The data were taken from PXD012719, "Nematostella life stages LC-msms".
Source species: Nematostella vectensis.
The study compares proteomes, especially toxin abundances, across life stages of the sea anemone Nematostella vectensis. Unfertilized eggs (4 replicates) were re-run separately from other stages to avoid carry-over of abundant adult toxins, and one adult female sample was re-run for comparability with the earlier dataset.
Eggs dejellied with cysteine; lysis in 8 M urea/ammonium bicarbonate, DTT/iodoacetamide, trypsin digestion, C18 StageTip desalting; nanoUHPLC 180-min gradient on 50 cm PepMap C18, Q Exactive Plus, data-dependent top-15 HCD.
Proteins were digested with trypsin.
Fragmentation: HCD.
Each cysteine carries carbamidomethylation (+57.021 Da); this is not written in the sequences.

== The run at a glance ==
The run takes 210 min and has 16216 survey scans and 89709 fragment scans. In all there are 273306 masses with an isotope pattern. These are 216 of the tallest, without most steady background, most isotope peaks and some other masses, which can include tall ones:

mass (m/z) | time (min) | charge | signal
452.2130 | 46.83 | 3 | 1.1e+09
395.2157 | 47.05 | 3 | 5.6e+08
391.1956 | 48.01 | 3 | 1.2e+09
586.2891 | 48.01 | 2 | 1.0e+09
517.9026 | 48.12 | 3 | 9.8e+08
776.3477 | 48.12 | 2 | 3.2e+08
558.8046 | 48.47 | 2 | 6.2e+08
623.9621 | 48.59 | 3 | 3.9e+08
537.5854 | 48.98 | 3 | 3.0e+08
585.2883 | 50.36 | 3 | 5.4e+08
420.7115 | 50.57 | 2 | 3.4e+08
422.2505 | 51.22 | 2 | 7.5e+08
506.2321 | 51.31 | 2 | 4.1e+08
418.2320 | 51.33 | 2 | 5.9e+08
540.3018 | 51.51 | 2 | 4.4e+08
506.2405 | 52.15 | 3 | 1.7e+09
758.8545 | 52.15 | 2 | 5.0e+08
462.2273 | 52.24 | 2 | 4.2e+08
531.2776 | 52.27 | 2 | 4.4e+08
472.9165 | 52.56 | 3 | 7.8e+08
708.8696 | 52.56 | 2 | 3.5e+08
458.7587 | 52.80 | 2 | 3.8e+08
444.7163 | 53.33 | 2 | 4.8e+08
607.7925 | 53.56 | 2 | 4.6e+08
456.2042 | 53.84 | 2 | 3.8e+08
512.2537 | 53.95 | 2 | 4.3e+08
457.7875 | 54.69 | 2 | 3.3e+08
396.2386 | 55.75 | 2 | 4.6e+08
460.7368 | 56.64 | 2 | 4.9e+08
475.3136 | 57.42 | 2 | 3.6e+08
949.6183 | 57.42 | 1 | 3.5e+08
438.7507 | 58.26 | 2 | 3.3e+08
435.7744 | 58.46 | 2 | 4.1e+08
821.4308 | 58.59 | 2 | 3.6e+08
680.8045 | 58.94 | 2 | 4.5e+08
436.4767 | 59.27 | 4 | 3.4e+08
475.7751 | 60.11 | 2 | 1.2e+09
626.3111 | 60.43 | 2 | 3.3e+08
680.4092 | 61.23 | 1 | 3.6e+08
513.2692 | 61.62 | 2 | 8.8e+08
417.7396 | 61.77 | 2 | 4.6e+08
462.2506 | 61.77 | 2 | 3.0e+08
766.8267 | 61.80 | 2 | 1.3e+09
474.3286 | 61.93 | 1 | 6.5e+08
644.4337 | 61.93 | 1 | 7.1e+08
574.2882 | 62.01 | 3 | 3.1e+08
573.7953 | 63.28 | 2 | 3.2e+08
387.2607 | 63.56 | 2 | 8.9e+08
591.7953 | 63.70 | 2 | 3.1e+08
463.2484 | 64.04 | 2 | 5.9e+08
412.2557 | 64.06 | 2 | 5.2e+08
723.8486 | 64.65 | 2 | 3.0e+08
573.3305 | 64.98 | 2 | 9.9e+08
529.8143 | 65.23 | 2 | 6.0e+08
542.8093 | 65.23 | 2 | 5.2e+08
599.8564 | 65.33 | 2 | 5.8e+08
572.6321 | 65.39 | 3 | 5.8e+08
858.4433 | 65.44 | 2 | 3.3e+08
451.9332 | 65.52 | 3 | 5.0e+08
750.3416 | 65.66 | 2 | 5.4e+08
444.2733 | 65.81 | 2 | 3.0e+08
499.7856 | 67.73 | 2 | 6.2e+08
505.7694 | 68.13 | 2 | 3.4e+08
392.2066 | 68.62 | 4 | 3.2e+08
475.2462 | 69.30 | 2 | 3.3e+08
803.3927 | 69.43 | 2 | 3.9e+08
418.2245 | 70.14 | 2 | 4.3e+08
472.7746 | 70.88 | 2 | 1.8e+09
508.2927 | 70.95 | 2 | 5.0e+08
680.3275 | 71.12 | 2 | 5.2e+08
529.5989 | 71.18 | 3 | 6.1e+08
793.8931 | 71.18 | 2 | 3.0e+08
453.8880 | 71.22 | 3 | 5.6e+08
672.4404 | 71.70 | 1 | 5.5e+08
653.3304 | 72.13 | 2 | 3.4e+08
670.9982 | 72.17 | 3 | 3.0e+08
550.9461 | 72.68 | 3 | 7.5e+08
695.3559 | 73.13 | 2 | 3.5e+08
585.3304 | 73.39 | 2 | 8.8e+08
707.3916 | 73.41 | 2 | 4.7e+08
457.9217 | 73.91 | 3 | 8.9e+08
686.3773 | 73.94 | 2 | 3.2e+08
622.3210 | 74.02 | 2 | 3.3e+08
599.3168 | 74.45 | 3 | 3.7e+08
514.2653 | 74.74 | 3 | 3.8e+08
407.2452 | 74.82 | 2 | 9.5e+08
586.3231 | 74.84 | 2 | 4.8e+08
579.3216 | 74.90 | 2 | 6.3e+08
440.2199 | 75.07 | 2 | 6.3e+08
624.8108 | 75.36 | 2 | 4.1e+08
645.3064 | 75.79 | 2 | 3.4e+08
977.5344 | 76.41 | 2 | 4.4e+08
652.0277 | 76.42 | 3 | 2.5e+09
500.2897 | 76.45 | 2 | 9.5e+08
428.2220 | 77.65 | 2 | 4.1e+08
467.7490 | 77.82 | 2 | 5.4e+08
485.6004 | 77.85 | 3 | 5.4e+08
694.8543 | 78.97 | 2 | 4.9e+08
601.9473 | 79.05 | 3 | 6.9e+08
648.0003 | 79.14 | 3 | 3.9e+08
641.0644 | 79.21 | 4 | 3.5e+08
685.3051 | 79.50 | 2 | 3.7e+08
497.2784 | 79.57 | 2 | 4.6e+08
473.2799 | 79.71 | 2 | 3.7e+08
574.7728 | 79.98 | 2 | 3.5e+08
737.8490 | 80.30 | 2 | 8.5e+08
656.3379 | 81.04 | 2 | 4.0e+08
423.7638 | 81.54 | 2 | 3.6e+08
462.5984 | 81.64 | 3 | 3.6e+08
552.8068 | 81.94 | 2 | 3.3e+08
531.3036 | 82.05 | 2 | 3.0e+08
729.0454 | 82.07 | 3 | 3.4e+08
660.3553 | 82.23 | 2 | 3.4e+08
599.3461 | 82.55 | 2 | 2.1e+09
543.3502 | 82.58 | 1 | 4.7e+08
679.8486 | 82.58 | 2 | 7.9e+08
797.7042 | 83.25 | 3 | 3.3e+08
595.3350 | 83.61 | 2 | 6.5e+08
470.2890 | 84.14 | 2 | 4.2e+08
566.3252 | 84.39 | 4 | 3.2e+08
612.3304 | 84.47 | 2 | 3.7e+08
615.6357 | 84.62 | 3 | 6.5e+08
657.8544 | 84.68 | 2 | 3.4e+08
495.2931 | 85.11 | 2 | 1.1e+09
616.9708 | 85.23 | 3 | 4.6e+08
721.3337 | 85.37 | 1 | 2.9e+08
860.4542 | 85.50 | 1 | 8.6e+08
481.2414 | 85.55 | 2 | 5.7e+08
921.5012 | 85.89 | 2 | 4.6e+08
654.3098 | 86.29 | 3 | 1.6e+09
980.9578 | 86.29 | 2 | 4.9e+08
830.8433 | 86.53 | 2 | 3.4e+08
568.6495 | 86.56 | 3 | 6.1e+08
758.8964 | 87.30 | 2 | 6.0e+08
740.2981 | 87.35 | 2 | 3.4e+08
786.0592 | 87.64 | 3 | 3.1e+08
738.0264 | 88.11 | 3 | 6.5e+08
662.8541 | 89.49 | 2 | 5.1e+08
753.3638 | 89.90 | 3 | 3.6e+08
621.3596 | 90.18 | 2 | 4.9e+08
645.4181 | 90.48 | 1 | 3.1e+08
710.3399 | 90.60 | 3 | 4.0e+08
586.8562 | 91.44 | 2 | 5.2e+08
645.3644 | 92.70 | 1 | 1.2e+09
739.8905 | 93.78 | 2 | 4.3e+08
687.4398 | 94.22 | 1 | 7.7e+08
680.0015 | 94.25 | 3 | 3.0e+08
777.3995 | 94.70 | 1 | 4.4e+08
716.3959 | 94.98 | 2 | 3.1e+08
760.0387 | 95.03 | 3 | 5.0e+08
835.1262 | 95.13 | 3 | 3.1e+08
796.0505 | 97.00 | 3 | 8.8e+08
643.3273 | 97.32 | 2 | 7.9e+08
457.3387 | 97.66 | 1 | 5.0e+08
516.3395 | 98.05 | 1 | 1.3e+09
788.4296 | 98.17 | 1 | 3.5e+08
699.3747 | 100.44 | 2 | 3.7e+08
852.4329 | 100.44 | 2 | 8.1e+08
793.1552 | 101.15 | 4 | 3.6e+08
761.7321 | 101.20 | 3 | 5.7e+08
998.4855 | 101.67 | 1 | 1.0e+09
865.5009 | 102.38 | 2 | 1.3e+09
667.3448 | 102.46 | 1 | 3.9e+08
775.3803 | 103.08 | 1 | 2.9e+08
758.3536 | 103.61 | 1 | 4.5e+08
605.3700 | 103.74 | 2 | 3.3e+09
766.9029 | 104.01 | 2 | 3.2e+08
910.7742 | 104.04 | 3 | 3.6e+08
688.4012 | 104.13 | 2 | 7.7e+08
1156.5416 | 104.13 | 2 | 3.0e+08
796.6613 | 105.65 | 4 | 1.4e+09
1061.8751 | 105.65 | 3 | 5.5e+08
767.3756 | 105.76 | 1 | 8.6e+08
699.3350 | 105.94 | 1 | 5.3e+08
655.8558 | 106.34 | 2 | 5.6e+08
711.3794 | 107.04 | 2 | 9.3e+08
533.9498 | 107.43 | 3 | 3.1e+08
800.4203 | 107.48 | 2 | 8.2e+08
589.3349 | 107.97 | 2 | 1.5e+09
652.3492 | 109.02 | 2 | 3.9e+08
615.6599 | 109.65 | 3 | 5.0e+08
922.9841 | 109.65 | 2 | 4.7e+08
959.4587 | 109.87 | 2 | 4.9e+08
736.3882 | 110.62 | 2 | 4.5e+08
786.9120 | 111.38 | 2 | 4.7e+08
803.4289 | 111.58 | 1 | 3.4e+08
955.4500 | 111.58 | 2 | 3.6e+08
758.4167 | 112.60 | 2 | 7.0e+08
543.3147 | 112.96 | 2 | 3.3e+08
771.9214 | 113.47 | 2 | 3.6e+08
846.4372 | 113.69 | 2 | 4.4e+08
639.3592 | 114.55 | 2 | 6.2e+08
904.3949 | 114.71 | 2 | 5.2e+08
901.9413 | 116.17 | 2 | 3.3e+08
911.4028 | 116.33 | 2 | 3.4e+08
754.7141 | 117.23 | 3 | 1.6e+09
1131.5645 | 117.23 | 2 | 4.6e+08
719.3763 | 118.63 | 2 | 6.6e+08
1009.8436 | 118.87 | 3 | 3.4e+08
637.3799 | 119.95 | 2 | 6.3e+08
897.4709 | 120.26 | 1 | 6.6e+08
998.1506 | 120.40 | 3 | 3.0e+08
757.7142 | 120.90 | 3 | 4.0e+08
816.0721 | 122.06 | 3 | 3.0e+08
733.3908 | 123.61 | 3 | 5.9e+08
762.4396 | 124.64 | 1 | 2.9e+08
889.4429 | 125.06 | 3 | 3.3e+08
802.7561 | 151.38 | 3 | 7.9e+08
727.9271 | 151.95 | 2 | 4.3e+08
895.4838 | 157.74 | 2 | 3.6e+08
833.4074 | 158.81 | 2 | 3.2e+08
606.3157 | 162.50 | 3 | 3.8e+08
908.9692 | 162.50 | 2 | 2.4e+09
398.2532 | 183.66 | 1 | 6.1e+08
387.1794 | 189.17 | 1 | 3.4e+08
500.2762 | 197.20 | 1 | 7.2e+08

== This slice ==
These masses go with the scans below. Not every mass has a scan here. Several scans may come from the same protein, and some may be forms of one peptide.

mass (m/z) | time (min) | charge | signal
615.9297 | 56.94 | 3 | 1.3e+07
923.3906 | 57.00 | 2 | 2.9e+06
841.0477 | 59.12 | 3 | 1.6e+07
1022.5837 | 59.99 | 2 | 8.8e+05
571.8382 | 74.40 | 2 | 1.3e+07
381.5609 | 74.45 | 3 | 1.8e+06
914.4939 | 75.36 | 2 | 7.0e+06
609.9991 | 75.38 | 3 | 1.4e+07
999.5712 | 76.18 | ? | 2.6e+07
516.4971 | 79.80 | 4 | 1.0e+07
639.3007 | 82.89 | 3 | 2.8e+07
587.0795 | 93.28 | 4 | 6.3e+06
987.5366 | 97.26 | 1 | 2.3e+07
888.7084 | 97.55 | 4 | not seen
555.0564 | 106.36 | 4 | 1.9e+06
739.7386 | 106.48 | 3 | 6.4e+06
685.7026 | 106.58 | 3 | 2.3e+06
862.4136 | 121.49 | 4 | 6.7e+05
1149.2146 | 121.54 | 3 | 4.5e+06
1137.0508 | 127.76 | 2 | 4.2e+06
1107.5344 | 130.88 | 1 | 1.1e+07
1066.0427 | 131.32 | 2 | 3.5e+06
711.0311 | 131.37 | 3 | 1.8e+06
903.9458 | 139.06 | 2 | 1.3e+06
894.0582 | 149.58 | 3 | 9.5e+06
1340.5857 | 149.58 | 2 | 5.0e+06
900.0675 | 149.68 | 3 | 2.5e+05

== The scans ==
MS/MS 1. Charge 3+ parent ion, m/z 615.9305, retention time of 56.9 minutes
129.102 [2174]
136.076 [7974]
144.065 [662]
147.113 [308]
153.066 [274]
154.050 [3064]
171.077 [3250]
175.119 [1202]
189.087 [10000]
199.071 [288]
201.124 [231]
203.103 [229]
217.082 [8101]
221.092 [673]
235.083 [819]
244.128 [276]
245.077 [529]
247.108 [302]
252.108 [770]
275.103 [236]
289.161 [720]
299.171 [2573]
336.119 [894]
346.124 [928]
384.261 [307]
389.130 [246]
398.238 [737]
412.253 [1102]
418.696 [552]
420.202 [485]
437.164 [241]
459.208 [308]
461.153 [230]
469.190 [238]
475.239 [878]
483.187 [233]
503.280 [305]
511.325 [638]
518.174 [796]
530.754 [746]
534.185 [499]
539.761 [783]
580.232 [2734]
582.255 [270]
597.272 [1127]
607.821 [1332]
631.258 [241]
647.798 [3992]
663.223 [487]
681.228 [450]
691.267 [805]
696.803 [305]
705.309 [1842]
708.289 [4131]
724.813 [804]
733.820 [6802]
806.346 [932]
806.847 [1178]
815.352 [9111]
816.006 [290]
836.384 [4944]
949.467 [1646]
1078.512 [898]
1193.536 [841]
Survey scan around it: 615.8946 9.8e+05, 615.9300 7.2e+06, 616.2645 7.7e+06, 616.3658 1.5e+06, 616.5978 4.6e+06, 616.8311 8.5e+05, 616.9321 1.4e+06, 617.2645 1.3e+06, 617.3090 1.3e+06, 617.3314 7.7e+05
Match: SEYGDTDEIKQCMNR
Assignment confidence: 0.99
Peaks accounted for: y1 175.119, y2 289.161, y3 420.202, y4 580.232, y5 708.289, y6 836.384, y6++ 418.696, y7 949.467, y7++ 475.239, y8 1078.512, y8++ 539.761, y9 1193.536, y9++ 597.272, y10++ 647.798, y11++ 705.309, y12++ 733.820, y13++ 815.352, b2 217.082, b4 437.164, y5-NH3 691.267, y8-H2O++ 530.754, y11-NH3++ 696.803, y12-H2O++ 724.813, y13-H2O++ 806.346, b2-H2O 199.071, b5-H2O 534.185, a2 189.087, internal YG 221.092, internal DE 245.077, internal YGD 336.119, internal TDE 346.124, internal GDTD 389.130, internal TDEI 459.208, internal DTDE 461.153, Imm-Y 136.076, y13-H2O++ M+1 806.847

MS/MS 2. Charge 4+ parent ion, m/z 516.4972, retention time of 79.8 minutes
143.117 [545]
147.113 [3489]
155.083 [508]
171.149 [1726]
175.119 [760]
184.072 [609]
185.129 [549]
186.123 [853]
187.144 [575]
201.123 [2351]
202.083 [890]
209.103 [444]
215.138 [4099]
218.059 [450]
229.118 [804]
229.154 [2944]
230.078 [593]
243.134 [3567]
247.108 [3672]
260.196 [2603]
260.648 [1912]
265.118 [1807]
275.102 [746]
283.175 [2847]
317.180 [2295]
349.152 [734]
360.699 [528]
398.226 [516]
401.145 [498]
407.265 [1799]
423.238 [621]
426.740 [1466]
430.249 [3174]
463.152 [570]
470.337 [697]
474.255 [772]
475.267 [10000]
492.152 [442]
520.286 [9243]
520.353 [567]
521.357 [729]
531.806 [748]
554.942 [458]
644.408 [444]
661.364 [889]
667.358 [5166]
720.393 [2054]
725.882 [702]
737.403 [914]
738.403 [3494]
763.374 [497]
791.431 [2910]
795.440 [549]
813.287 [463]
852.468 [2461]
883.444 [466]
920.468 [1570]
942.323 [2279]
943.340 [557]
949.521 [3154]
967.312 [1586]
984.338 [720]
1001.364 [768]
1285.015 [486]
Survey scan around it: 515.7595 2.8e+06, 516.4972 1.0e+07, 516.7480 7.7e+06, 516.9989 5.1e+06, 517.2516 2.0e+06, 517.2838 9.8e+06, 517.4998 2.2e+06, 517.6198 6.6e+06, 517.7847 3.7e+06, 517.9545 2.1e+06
Match: NDTAHMSDELPGKFPFTR
Assignment confidence: 0.99
Peaks accounted for: y1 175.119, y3 423.238, y4 520.286, y4++ 260.648, y5 667.358, y6 795.440, y6++ 398.226, y7 852.468, y7++ 426.740, y8 949.521, y8++ 475.267, y8+++ 317.180, y9++ 531.806, b2 230.078, b9 1001.364, b9-NH3 984.338, a2 202.083, internal PGK 283.175, internal MSDE 463.152

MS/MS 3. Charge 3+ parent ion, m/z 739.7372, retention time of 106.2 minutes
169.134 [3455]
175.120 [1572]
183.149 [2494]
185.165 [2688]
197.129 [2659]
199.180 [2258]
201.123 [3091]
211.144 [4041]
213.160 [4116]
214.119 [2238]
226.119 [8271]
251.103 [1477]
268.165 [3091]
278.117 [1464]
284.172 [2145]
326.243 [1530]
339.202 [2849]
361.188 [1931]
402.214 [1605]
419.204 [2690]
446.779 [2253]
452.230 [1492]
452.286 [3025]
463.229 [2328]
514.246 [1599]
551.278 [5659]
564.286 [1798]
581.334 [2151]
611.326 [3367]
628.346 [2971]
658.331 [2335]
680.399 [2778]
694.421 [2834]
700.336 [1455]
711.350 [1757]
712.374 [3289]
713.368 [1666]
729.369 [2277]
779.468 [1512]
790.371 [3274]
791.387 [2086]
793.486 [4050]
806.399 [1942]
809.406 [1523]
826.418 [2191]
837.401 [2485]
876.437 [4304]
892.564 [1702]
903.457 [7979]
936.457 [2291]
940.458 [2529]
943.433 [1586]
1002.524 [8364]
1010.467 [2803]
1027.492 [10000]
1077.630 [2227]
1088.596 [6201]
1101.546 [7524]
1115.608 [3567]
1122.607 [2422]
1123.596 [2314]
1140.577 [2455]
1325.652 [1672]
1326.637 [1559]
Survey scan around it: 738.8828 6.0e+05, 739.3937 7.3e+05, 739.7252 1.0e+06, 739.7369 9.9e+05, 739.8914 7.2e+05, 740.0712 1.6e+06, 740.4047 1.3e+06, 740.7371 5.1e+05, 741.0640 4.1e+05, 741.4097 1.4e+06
Match: IPVAAIEVVNAISNNTGGNVHK
Assignment confidence: 0.99
Peaks accounted for: y2 284.172, y6 611.326, y7 712.374, y8 826.418, y9 940.458, y10 1027.492, y10++ 514.246, y11 1140.577, y13 1325.652, b2 211.144, b5 452.286, b7 694.421, b8 793.486, b11 1077.630, y10-NH3 1010.467, a2 183.149, internal PVA 268.165, internal PVAA 339.202

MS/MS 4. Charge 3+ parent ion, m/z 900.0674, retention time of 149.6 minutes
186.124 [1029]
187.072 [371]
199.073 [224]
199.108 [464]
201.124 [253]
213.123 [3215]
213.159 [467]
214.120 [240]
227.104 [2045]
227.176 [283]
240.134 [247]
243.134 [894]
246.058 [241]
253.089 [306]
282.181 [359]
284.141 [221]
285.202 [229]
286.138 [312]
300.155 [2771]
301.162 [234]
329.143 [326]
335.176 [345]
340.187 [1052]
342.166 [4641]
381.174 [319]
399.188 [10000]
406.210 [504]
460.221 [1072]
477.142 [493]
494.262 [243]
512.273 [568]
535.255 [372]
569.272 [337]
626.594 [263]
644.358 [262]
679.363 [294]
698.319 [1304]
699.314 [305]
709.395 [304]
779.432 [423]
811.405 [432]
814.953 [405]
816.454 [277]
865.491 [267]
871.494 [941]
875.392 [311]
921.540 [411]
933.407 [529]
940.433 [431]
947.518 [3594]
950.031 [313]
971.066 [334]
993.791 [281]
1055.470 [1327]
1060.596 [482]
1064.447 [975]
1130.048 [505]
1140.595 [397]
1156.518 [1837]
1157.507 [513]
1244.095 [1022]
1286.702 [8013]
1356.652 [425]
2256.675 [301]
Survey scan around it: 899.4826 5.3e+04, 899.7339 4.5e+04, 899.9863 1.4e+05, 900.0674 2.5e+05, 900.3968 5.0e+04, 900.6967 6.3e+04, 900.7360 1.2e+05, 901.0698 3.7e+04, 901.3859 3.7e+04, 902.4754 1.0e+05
Match: VADPWGGSYMM[Oxidation]ESLTDEIYEAGMK isolated at M+2
Assignment confidence: 0.60
Runners-up: VADPWGGSYM[Oxidation]MESLTDEIYEAGMK isolated at M+2 (0.30)
Peaks accounted for (top candidate): y3 335.176, y4 406.210, y5 535.255, y6 698.319, y7 811.405, y8 940.433, y9 1055.470, y10 1156.518, y12 1356.652, y20++ 1157.507, b3 286.138, b5 569.272, b9 933.407, b10 1064.447

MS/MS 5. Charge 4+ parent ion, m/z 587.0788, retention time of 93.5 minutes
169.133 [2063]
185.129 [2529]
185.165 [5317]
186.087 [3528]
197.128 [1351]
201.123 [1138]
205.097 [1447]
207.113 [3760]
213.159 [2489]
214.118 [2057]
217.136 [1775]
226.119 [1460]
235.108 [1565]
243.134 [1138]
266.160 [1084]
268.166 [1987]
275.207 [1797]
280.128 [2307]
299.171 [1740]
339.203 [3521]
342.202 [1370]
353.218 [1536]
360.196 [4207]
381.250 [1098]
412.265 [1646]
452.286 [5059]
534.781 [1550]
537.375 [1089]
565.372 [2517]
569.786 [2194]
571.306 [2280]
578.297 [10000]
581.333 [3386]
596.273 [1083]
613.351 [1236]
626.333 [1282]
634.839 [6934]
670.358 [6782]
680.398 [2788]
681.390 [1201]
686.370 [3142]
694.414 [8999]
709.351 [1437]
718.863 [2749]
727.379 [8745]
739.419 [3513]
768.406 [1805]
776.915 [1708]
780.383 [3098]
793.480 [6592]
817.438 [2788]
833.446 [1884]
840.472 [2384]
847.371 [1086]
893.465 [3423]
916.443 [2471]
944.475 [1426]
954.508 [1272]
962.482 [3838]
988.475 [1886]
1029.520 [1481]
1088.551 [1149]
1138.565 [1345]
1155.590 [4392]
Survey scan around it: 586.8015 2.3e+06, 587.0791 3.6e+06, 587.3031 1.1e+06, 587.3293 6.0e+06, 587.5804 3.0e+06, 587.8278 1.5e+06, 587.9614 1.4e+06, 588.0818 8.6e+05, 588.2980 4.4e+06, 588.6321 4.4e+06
Against scan 3, this peptide measures about 128.10 Da heavier. Shared peaks include that scan's b5, b7 and b8. Shifted by that mass: that scan's y2 to 412.265 (y3 here), y6 to 739.419 (y7 here), y7 to 840.472 (y8 here), y8 to 954.508 (y9 here), y10 to 1155.590 (y11 here).
Match: IPVAAIEVVNAISNNTGGNVHKK
Assignment confidence: 0.99
Peaks accounted for: y2 275.207, y3 412.265, y7 739.419, y8 840.472, y9 954.508, y10++ 534.781, y11 1155.590, y11++ 578.297, y12++ 634.839, y13++ 670.358, y14++ 727.379, y15++ 776.915, b4 381.250, b5 452.286, b6 565.372, b7 694.414, b8 793.480, y11-NH3 1138.565, y11-NH3++ 569.786, y14-NH3++ 718.863, y15-NH3++ 768.406, y16-H2O++ 817.438, a6 537.375, internal PV-CO 169.133, internal AI 185.129, internal NA 186.087, internal PV 197.128, internal IS 201.123, internal VN 214.118, internal IE 243.134, internal HK 266.160, internal PVA 268.166, internal NAI 299.171, internal PVAA 339.203, internal IEV 342.202, internal PVAAIE 581.333

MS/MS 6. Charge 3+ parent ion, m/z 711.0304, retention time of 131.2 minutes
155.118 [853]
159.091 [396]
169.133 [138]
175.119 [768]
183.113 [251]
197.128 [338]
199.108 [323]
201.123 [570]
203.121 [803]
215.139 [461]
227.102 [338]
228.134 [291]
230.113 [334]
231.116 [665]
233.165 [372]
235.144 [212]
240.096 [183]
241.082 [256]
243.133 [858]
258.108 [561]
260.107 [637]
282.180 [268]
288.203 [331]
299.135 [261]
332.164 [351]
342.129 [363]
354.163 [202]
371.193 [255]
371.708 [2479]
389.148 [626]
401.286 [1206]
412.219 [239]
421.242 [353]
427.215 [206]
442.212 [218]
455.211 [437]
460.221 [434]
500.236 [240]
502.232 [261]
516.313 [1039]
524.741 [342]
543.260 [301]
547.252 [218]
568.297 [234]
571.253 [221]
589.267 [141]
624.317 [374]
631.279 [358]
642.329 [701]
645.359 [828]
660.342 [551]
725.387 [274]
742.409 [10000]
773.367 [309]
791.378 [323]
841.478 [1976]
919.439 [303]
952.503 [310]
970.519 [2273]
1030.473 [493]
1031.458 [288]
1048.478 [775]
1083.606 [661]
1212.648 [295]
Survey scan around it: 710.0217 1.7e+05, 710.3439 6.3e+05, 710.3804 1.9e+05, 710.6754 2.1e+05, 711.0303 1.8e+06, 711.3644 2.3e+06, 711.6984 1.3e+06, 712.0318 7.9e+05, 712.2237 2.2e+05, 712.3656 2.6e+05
Match: VMTQSIMQELEVPEDLIR
Assignment confidence: 0.99
Peaks accounted for: y1 175.119, y2 288.203, y3 401.286, y4 516.313, y5 645.359, y6 742.409, y6++ 371.708, y7 841.478, y7++ 421.242, y8 970.519, y9 1083.606, y10 1212.648, b2 231.116, b3 332.164, b4 460.221, b5 547.252, b6 660.342, b7 791.378, b8 919.439, b9 1048.478, y6-NH3 725.387, y8-H2O 952.503, b4-H2O 442.212, b6-H2O 642.329, b7-H2O 773.367, b9-H2O 1030.473, b9-NH3 1031.458, a2 203.121, internal VP-CO 169.133, internal SI-H2O 183.113, internal VP 197.128, internal PE-CO 199.108, internal SI 201.123, internal EL-CO 215.139, internal PE 227.102, internal TQ 230.113, internal QE-H2O 240.096, internal EL 243.133, internal QE 258.108, internal MQ 260.107, internal PED 342.129, internal QEL 371.193, internal MQE 389.148, internal EVPE 455.211, internal QELE 500.236, internal IMQE 502.232, internal PEDLI 568.297

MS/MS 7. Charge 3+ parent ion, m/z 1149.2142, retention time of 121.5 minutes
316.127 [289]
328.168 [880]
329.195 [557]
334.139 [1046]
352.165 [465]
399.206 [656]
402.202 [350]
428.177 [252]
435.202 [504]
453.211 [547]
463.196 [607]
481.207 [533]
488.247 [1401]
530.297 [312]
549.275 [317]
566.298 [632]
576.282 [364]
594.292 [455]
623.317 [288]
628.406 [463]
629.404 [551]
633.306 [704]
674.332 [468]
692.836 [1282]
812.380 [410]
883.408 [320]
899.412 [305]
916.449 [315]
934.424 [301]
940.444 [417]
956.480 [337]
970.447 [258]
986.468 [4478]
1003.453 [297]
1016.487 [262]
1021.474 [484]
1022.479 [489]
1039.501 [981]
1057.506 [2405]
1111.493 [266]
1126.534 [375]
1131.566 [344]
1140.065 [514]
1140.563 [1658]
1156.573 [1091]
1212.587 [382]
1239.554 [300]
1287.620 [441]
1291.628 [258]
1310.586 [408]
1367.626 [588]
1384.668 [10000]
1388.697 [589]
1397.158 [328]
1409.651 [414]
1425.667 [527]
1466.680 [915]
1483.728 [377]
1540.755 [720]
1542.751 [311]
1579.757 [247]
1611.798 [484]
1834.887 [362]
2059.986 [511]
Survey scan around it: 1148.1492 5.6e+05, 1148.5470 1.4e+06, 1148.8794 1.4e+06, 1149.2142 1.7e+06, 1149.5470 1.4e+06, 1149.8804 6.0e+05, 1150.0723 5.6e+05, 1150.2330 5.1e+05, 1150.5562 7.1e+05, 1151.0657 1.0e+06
Match: EGFFLGPDASPDDKDLQAGVPMVAPNTWPSER isolated at M+2
Assignment confidence: 0.99
Peaks accounted for: y4 488.247, y5 674.332, y8 986.468, y9 1057.506, y10 1156.573, y11 1287.620, y12 1384.668, y12++ 692.836, y13 1483.728, y14 1540.755, y15 1611.798, y26++ 1397.158, y27++ 1425.667, b3 334.139, b4 481.207, b5 594.292, b9 934.424, y9-H2O 1039.501, b3-H2O 316.127, b4-H2O 463.196, b5-H2O 576.282, b6-H2O 633.306, b10-H2O 1003.453, a4 453.211, a5 566.298, internal VPM 328.168, internal GFF 352.165, internal PMVA 399.206

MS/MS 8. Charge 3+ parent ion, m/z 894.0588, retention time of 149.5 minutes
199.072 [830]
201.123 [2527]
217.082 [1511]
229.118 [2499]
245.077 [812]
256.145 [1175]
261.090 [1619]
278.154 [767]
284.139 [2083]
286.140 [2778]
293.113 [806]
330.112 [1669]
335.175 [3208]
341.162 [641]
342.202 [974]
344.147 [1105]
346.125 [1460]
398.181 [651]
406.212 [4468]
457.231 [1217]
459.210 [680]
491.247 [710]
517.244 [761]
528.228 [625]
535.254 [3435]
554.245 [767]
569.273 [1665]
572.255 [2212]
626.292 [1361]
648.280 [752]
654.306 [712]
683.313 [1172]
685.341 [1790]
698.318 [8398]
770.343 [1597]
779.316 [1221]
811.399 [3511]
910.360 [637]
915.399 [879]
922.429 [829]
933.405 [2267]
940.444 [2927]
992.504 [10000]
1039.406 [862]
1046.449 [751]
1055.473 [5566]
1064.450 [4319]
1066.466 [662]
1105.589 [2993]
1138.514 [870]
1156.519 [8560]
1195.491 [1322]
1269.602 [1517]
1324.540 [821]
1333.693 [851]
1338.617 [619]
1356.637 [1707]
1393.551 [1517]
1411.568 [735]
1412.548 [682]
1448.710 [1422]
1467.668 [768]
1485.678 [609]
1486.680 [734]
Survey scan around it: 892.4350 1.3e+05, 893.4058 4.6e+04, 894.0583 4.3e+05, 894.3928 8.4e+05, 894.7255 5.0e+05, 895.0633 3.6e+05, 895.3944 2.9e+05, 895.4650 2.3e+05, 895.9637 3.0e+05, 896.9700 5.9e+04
Match: VADPWGGSYMMESLTDEIYEAGMK
Assignment confidence: 0.99
Peaks accounted for: y2 278.154, y3 335.175, y4 406.212, y5 535.254, y6 698.318, y7 811.399, y8 940.444, y9 1055.473, y10 1156.519, y11 1269.602, y12 1356.637, y13 1485.678, b3 286.140, b5 569.273, b6 626.292, b7 683.313, b8 770.343, b9 933.405, b10 1064.450, b11 1195.491, b12 1324.540, b13 1411.568, y5-H2O 517.244, y8-H2O 922.429, y10-H2O 1138.514, y12-H2O 1338.617, y13-H2O 1467.668, b9-H2O 915.399, b10-H2O 1046.449, b13-H2O 1393.551, internal ES-H2O 199.072, internal SL 201.123, internal ES 217.082, internal DE 245.077, internal PW-CO 256.145, internal ME 261.090, internal PW 284.139, internal YE 293.113, internal PWG 341.162, internal TDE 346.125, internal PWGG 398.181, internal LTDE 459.210, internal PWGGSY 648.280, y13 M+1 1486.680

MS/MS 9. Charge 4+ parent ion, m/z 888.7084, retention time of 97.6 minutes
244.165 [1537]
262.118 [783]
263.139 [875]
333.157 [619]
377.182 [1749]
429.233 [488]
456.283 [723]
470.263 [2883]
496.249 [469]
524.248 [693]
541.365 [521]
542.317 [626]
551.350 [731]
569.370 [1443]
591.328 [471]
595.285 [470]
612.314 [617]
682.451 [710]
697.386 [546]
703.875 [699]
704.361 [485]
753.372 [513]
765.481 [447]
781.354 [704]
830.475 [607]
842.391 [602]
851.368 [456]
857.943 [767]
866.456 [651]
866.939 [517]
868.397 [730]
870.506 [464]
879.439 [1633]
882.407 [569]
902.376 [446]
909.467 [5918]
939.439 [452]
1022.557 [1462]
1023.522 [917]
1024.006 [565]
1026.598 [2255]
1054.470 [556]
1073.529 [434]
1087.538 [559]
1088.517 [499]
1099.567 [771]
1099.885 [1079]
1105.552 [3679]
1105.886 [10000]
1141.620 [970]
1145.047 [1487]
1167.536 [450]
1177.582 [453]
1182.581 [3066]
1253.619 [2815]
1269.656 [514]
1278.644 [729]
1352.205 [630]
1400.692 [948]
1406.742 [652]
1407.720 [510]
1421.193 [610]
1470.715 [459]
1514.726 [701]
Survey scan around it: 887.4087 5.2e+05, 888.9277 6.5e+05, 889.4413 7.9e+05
Match: HVPTGWGIGPHTDYEAVTILHQDPVGGLQVQTK isolated at M+1
Assignment confidence: 0.60
Peaks accounted for: y8 830.475, y10 1026.598, y11 1141.620, y13 1406.742, y13++ 703.875, y25++ 1352.205, y31+++ 1105.552, y31+++ M+1 1105.886

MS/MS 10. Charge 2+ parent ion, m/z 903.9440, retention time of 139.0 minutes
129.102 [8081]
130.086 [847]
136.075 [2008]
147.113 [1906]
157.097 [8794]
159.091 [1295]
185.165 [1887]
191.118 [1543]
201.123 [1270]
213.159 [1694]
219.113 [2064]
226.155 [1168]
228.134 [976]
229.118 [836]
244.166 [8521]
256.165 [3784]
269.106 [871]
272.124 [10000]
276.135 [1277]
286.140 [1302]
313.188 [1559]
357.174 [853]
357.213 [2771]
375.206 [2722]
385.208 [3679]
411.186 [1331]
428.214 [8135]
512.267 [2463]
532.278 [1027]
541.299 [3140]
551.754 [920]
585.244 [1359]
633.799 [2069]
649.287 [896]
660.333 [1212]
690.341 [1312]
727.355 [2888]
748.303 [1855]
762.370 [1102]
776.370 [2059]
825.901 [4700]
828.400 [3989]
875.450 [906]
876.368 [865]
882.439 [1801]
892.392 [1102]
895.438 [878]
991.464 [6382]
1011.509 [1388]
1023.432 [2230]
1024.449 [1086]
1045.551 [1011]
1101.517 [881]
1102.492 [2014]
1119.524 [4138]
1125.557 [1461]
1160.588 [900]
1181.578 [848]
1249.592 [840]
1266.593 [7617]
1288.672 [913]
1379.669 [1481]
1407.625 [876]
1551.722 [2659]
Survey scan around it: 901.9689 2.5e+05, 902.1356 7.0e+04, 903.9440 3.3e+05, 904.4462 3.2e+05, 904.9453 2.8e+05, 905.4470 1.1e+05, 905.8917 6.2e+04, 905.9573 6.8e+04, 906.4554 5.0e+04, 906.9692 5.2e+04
Match: [Carbamyl]-IVGDIFQYTSQHMPK
Assignment confidence: 0.85
Peaks accounted for: y1 147.113, y2 244.166, y3 375.206, y4 512.267, y6 727.355, y7 828.400, y8 991.464, y9 1119.524, y10 1266.593, y10++ 633.799, y11 1379.669, y11++ 690.341, y13 1551.722, y13++ 776.370, y14++ 825.901, b1 157.097, b2 256.165, b3 313.188, b4 428.214, b5 541.299, y1-NH3 130.086, y2-H2O 226.155, y9-H2O 1101.517, y9-NH3 1102.492, y9-NH3++ 551.754, a1 129.102, prec-NH3++ 895.438, internal DI-CO 201.123, internal DI 229.118, internal HM 269.106, internal VGD 272.124, internal FQ 276.135, internal GDI 286.140, internal VGDI 385.208, Imm-Y 136.075

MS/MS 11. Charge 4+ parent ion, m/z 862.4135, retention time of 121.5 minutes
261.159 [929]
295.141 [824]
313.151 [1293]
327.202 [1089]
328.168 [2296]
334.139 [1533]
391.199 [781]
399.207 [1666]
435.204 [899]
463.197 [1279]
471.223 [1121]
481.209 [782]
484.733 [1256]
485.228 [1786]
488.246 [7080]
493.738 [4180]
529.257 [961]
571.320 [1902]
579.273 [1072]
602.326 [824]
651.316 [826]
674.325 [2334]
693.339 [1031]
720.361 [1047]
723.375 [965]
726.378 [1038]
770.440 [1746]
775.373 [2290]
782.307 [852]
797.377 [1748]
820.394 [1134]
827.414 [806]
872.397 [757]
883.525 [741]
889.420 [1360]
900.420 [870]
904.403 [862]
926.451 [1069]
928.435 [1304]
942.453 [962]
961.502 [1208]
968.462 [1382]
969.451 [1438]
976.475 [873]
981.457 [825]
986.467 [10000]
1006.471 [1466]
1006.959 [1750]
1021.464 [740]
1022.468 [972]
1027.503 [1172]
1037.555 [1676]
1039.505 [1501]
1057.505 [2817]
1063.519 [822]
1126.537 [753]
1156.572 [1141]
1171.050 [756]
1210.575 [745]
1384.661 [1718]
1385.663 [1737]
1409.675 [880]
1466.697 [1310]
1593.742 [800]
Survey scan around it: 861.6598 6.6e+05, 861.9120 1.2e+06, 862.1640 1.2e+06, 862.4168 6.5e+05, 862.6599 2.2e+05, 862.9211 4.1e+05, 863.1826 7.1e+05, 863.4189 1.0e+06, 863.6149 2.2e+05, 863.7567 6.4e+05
Match: EGFFLGPDASPDDKDLQAGVPMVAPNTWPSER isolated at M+3
Assignment confidence: 0.90
Peaks accounted for: y3 391.199, y4 488.246, y5 674.325, y6 775.373, y7 889.420, y8 986.467, y8++ 493.738, y9 1057.505, y9++ 529.257, y10 1156.572, y12 1384.661, b3 334.139, b4 481.209, b6 651.316, b10 1021.464, b27++ 1385.663, y4-NH3 471.223, y7-NH3 872.397, y8-H2O 968.462, y8-NH3 969.451, y8-H2O++ 484.733, y8-NH3++ 485.228, y9-H2O 1039.505, y13-NH3 1466.697, b4-H2O 463.197, internal FL 261.159, internal PNT-H2O 295.141, internal PNT 313.151, internal VPM 328.168, internal PMVA 399.207, b10 M+1 1022.468

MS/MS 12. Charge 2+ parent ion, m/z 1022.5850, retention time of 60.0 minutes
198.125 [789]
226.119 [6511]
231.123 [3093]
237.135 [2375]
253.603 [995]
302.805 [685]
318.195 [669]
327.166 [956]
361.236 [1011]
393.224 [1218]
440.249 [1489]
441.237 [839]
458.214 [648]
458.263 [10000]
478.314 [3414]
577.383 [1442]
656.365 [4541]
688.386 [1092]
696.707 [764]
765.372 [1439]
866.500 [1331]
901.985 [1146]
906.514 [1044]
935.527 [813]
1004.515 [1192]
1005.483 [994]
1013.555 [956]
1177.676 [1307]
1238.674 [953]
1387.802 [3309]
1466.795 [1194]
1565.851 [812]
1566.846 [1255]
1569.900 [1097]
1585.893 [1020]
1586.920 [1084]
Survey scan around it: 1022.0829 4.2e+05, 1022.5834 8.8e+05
Match: no reliable match

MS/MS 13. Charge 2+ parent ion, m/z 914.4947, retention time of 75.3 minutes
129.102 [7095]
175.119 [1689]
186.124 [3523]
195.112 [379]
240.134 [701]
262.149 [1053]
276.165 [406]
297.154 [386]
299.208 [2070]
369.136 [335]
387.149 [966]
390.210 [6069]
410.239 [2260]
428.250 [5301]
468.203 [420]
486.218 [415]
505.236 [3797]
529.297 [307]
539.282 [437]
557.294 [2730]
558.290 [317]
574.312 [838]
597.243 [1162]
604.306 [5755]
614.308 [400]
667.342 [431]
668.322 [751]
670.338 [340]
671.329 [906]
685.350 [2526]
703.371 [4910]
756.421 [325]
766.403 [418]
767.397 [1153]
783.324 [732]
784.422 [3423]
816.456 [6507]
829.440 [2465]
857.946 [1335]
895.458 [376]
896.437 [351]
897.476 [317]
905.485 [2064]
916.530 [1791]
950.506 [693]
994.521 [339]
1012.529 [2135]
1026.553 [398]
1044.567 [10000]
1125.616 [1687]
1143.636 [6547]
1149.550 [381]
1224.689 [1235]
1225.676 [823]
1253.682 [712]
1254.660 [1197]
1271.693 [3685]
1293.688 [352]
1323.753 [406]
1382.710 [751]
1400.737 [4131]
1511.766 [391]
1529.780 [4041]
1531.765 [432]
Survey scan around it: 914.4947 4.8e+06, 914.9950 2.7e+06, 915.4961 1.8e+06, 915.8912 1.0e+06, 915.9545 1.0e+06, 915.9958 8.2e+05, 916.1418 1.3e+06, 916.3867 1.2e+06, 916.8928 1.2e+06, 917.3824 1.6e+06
Match: LGKEEQVEVLVVDNTR
Assignment confidence: 0.99
Peaks accounted for: y1 175.119, y2 276.165, y3 390.210, y4 505.236, y5 604.306, y6 703.371, y7 816.456, y9 1044.567, y10 1143.636, y11 1271.693, y12 1400.737, y13 1529.780, y14++ 829.440, y15++ 857.946, b3 299.208, b4 428.250, b5 557.294, b6 685.350, b7 784.422, b9 1012.529, b10 1125.616, b11 1224.689, b12 1323.753, y9-H2O 1026.553, y11-H2O 1253.682, y11-NH3 1254.660, y13-H2O 1511.766, b4-H2O 410.239, b5-H2O 539.282, b6-H2O 667.342, b6-NH3 668.322, b7-H2O 766.403, b7-NH3 767.397, b8-H2O 895.458, b8-NH3 896.437, b9-H2O 994.521, a5 529.297, a7 756.421, prec-H2O++ 905.485, internal GK 186.124, internal EEQ 387.149, internal EEQV 486.218

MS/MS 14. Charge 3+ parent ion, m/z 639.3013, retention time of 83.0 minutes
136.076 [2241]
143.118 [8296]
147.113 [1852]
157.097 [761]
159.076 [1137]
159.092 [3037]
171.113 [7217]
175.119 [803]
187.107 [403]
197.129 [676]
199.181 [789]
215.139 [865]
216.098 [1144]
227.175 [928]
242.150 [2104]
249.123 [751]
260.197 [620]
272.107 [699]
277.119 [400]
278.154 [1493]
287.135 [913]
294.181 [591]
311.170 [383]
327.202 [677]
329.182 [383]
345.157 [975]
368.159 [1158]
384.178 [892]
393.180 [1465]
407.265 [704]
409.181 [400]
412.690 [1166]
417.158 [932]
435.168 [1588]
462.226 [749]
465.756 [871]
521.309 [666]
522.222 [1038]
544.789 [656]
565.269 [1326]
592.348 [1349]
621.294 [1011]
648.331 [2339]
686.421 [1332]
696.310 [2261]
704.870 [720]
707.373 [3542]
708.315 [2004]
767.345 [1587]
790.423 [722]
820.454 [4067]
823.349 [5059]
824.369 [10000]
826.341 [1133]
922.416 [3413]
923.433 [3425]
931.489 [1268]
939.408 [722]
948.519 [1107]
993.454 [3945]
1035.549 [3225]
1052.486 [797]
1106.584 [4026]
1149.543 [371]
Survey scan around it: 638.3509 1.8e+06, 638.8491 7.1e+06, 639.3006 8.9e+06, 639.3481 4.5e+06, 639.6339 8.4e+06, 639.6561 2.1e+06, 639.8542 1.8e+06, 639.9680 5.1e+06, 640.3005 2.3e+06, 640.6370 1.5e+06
Match: VHGDVGMAGVAVDSVEDMK
Assignment confidence: 0.99
Peaks accounted for: y1 147.113, y2 278.154, y3 393.180, y4 522.222, y5 621.294, y6 708.315, y7 823.349, y8 922.416, y9 993.454, y11 1149.543, b4 409.181, b6 565.269, b7 696.310, b8 767.345, b8++ 384.178, b9 824.369, b9++ 412.690, b10 923.433, b10++ 462.226, internal GVAV 327.202
Probable second peptide in the scan: AVASQLDANFLK (2+, m/z 638.85): b2 171.113, b3 242.150, y2 260.197, b4 329.182, y3 407.265, y4 521.309, y5 592.348, y6 707.373, y7 820.454, y8 948.519, y9 1035.549, y10 1106.584

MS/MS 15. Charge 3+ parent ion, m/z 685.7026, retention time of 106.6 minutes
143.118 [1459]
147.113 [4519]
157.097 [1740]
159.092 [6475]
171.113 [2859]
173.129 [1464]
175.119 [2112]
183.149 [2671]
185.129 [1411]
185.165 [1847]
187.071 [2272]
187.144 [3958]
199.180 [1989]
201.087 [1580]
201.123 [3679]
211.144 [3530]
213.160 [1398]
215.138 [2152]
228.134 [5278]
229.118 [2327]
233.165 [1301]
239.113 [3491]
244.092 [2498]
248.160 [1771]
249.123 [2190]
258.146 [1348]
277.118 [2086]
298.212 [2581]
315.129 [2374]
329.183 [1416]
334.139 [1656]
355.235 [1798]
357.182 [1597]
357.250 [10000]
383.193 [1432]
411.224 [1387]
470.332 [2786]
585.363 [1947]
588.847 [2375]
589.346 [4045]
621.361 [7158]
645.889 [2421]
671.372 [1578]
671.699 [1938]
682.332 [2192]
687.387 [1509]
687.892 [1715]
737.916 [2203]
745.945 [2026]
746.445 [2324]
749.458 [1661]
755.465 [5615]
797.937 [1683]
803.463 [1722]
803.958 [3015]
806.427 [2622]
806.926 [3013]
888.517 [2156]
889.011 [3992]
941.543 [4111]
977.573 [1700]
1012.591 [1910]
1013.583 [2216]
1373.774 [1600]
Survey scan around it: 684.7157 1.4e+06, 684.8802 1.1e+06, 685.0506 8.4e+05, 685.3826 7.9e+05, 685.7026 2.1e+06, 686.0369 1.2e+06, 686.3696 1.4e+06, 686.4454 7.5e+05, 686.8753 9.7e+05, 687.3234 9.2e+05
Match: [Carbamyl]-LTWHTPEGIDIKPLYTK
Assignment confidence: 0.85
Peaks accounted for: y1 147.113, y2 248.160, y3 411.224, y5 621.361, y6 749.458, y8 977.573, y12 1373.774, y12++ 687.387, y13++ 737.916, b1 157.097, b2 258.146, b5 682.332, y14-NH3++ 797.937, Imm-W 159.092, y12++ M+1 687.892

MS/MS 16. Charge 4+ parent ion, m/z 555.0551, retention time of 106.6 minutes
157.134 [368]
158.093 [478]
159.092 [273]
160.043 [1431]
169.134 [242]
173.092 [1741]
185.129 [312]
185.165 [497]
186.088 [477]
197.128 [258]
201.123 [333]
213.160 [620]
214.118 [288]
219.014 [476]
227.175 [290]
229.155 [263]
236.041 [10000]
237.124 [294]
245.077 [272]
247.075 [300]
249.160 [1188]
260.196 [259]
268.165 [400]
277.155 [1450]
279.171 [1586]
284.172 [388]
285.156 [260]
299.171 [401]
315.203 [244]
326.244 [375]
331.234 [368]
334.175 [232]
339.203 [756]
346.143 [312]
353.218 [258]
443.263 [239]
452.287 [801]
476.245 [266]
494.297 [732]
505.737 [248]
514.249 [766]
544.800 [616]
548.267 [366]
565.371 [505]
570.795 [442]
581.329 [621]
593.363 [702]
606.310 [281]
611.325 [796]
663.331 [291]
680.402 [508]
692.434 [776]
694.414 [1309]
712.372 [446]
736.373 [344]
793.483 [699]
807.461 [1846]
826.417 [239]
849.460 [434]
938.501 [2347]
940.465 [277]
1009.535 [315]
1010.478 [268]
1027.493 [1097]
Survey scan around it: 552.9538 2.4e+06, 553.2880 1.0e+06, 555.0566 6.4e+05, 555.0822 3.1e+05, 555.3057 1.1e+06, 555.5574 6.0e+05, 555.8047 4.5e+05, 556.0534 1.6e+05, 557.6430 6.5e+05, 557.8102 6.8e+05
Same neutral mass as scan 3, in a different charge state and at about the same time. Recurring here: that scan's b8, y2, y6, y7, y8, y9, y10 and y10++.
Match: IPVAAIEVVNAISNNTGGNVHK
Assignment confidence: 0.98
Peaks accounted for: y2 284.172, y6 611.325, y7 712.372, y8 826.417, y9 940.465, y10 1027.493, y10++ 514.249, y11++ 570.795, y12++ 606.310, y13++ 663.331, b5 452.287, b6 565.371, b7 694.414, b8 793.483, y10-NH3++ 505.737

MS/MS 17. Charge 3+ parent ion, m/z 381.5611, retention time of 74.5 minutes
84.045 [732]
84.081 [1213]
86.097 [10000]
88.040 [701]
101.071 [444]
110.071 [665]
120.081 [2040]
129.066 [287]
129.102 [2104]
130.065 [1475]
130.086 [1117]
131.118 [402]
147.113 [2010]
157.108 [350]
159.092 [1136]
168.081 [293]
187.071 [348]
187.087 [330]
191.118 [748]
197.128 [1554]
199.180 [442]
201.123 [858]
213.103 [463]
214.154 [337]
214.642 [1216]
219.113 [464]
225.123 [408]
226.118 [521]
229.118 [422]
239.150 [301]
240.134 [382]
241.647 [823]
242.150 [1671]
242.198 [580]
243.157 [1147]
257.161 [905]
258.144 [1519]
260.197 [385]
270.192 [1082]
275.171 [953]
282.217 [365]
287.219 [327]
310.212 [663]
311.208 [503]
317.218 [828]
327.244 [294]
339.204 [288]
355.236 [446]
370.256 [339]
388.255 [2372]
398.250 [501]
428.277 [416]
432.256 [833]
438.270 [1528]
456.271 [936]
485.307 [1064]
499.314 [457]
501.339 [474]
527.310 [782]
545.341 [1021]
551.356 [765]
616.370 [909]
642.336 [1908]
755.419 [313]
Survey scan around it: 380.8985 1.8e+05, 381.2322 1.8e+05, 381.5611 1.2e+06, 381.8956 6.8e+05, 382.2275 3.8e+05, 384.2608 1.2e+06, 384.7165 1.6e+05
Match: RLWADLIQK
Assignment confidence: 0.99
Peaks accounted for: y1 147.113, y2 275.171, y3 388.255, y4 501.339, y5 616.370, b2 270.192, b3 456.271, b4 527.310, b5 642.336, b6 755.419, y1-H2O 129.102, y1-NH3 130.086, y2-H2O 257.161, y2-NH3 258.144, a2 242.198, a3 428.277, a4 499.314, internal AD 187.071, internal DL-CO 201.123, internal IQ-CO 214.154, internal DL 229.118, internal IQ 242.150, internal LIQ 355.236, Imm-Q-NH3 84.045, Imm-K-NH3 84.081, Imm-L/I 86.097, Imm-D 88.040, Imm-Q 101.071, Imm-W 159.092

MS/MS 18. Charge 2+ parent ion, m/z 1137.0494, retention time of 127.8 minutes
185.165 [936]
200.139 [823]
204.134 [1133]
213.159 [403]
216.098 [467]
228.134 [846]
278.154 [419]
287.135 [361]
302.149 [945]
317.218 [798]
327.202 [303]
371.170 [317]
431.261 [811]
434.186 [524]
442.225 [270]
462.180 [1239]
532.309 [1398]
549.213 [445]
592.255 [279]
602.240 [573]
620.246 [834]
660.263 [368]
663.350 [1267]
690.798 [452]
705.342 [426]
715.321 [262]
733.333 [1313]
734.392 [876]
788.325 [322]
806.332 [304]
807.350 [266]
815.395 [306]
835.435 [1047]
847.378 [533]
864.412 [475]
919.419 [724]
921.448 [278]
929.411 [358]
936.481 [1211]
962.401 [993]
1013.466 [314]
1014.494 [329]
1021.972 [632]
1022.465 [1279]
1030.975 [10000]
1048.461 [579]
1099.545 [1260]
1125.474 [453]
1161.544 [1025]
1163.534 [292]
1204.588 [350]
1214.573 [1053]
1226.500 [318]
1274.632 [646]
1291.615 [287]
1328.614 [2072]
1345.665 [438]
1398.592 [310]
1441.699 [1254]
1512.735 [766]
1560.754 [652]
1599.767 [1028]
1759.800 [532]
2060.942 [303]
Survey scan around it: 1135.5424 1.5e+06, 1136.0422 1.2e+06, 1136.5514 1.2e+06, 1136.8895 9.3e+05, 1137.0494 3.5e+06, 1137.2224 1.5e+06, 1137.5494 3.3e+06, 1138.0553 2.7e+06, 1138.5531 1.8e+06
Match: LVPGFCSALNDYTTAMTNLGK
Assignment confidence: 0.99
Peaks accounted for: y2 204.134, y3 317.218, y4 431.261, y5 532.309, y6 663.350, y7 734.392, y8 835.435, y9 936.481, y10 1099.545, y11 1214.573, y12 1328.614, y13 1441.699, y14 1512.735, y15 1599.767, y16 1759.800, y19 2060.942, y19++ 1030.975, b2 213.159, y19-H2O++ 1021.972, y19-NH3++ 1022.465, a2 185.165, internal LN-CO 200.139, internal TN 216.098, internal LN 228.134, internal PGF 302.149, internal PGFC 462.180, internal PGFCS 549.213, internal PGFCSA 620.246

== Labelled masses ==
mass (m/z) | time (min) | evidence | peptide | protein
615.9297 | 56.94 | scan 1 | SEYGDTDEIKQCMNR | methylmalonyl-CoA mutase (A7RHJ6)
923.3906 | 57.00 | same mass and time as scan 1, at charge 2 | SEYGDTDEIKQCMNR | methylmalonyl-CoA mutase (A7RHJ6)
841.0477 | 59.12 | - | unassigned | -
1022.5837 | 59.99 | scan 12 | unassigned | -
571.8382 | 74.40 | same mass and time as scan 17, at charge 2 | RLWADLIQK | methylmalonyl-CoA mutase (A7RHJ6)
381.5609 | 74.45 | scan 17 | RLWADLIQK | methylmalonyl-CoA mutase (A7RHJ6)
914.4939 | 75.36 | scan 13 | LGKEEQVEVLVVDNTR | methylmalonyl-CoA mutase (A7RHJ6)
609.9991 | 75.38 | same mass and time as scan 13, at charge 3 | LGKEEQVEVLVVDNTR | methylmalonyl-CoA mutase (A7RHJ6)
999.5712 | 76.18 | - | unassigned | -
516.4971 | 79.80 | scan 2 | NDTAHMSDELPGKFPFTR | methylmalonyl-CoA mutase (A7RHJ6)
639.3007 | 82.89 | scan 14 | VHGDVGMAGVAVDSVEDMK | methylmalonyl-CoA mutase (A7RHJ6)
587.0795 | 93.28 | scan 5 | IPVAAIEVVNAISNNTGGNVHKK | methylmalonyl-CoA mutase (A7RHJ6)
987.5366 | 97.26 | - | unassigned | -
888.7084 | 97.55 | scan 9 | HVPTGWGIGPHTDYEAVTILHQDPVGGLQVQTK isolated at M+1 (uncertain) | Fe2OG dioxygenase domain-containing protein (A7RHL8), if the peptide is right
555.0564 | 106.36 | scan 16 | IPVAAIEVVNAISNNTGGNVHK | methylmalonyl-CoA mutase (A7RHJ6)
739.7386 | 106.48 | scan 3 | IPVAAIEVVNAISNNTGGNVHK | methylmalonyl-CoA mutase (A7RHJ6)
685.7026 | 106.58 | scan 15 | [Carbamyl]-LTWHTPEGIDIKPLYTK | methylmalonyl-CoA mutase (A7RHJ6)
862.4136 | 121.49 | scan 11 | EGFFLGPDASPDDKDLQAGVPMVAPNTWPSER isolated at M+3 | Fe2OG dioxygenase domain-containing protein (A7RHL8)
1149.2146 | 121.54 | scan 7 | EGFFLGPDASPDDKDLQAGVPMVAPNTWPSER isolated at M+2 | Fe2OG dioxygenase domain-containing protein (A7RHL8)
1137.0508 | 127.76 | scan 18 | LVPGFCSALNDYTTAMTNLGK | Fe2OG dioxygenase domain-containing protein (A7RHL8)
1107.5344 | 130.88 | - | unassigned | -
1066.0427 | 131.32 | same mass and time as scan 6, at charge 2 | VMTQSIMQELEVPEDLIR | Fe2OG dioxygenase domain-containing protein (A7RHL8)
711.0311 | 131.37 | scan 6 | VMTQSIMQELEVPEDLIR | Fe2OG dioxygenase domain-containing protein (A7RHL8)
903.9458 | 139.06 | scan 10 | [Carbamyl]-IVGDIFQYTSQHMPK | methylmalonyl-CoA mutase (A7RHJ6)
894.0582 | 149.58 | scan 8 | VADPWGGSYMMESLTDEIYEAGMK | methylmalonyl-CoA mutase (A7RHJ6)
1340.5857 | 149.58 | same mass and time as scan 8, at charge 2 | VADPWGGSYMMESLTDEIYEAGMK | methylmalonyl-CoA mutase (A7RHJ6)
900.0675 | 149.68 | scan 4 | VADPWGGSYMM[Oxidation]ESLTDEIYEAGMK isolated at M+2 (site uncertain) | methylmalonyl-CoA mutase (A7RHJ6)

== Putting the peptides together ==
- Scans 1, 2, 3, 4, 5, 8, 10, 13, 14, 15, 16 and 17: 10 peptides of methylmalonyl-CoA mutase (NEMVEDRAFT_v1g238314, A7RHJ6). These scans cover residues 54-88, 148-166, 236-250, 322-330, 468-491, 541-556, 636-650 and 775-797 of its 800 residues.
- Scans 6, 7, 11 and 18: 3 peptides of Fe2OG dioxygenase domain-containing protein (NEMVEDRAFT_v1g238327, A7RHL8). These scans cover residues 94-164 of its 343 residues. Scan 9 may belong here too.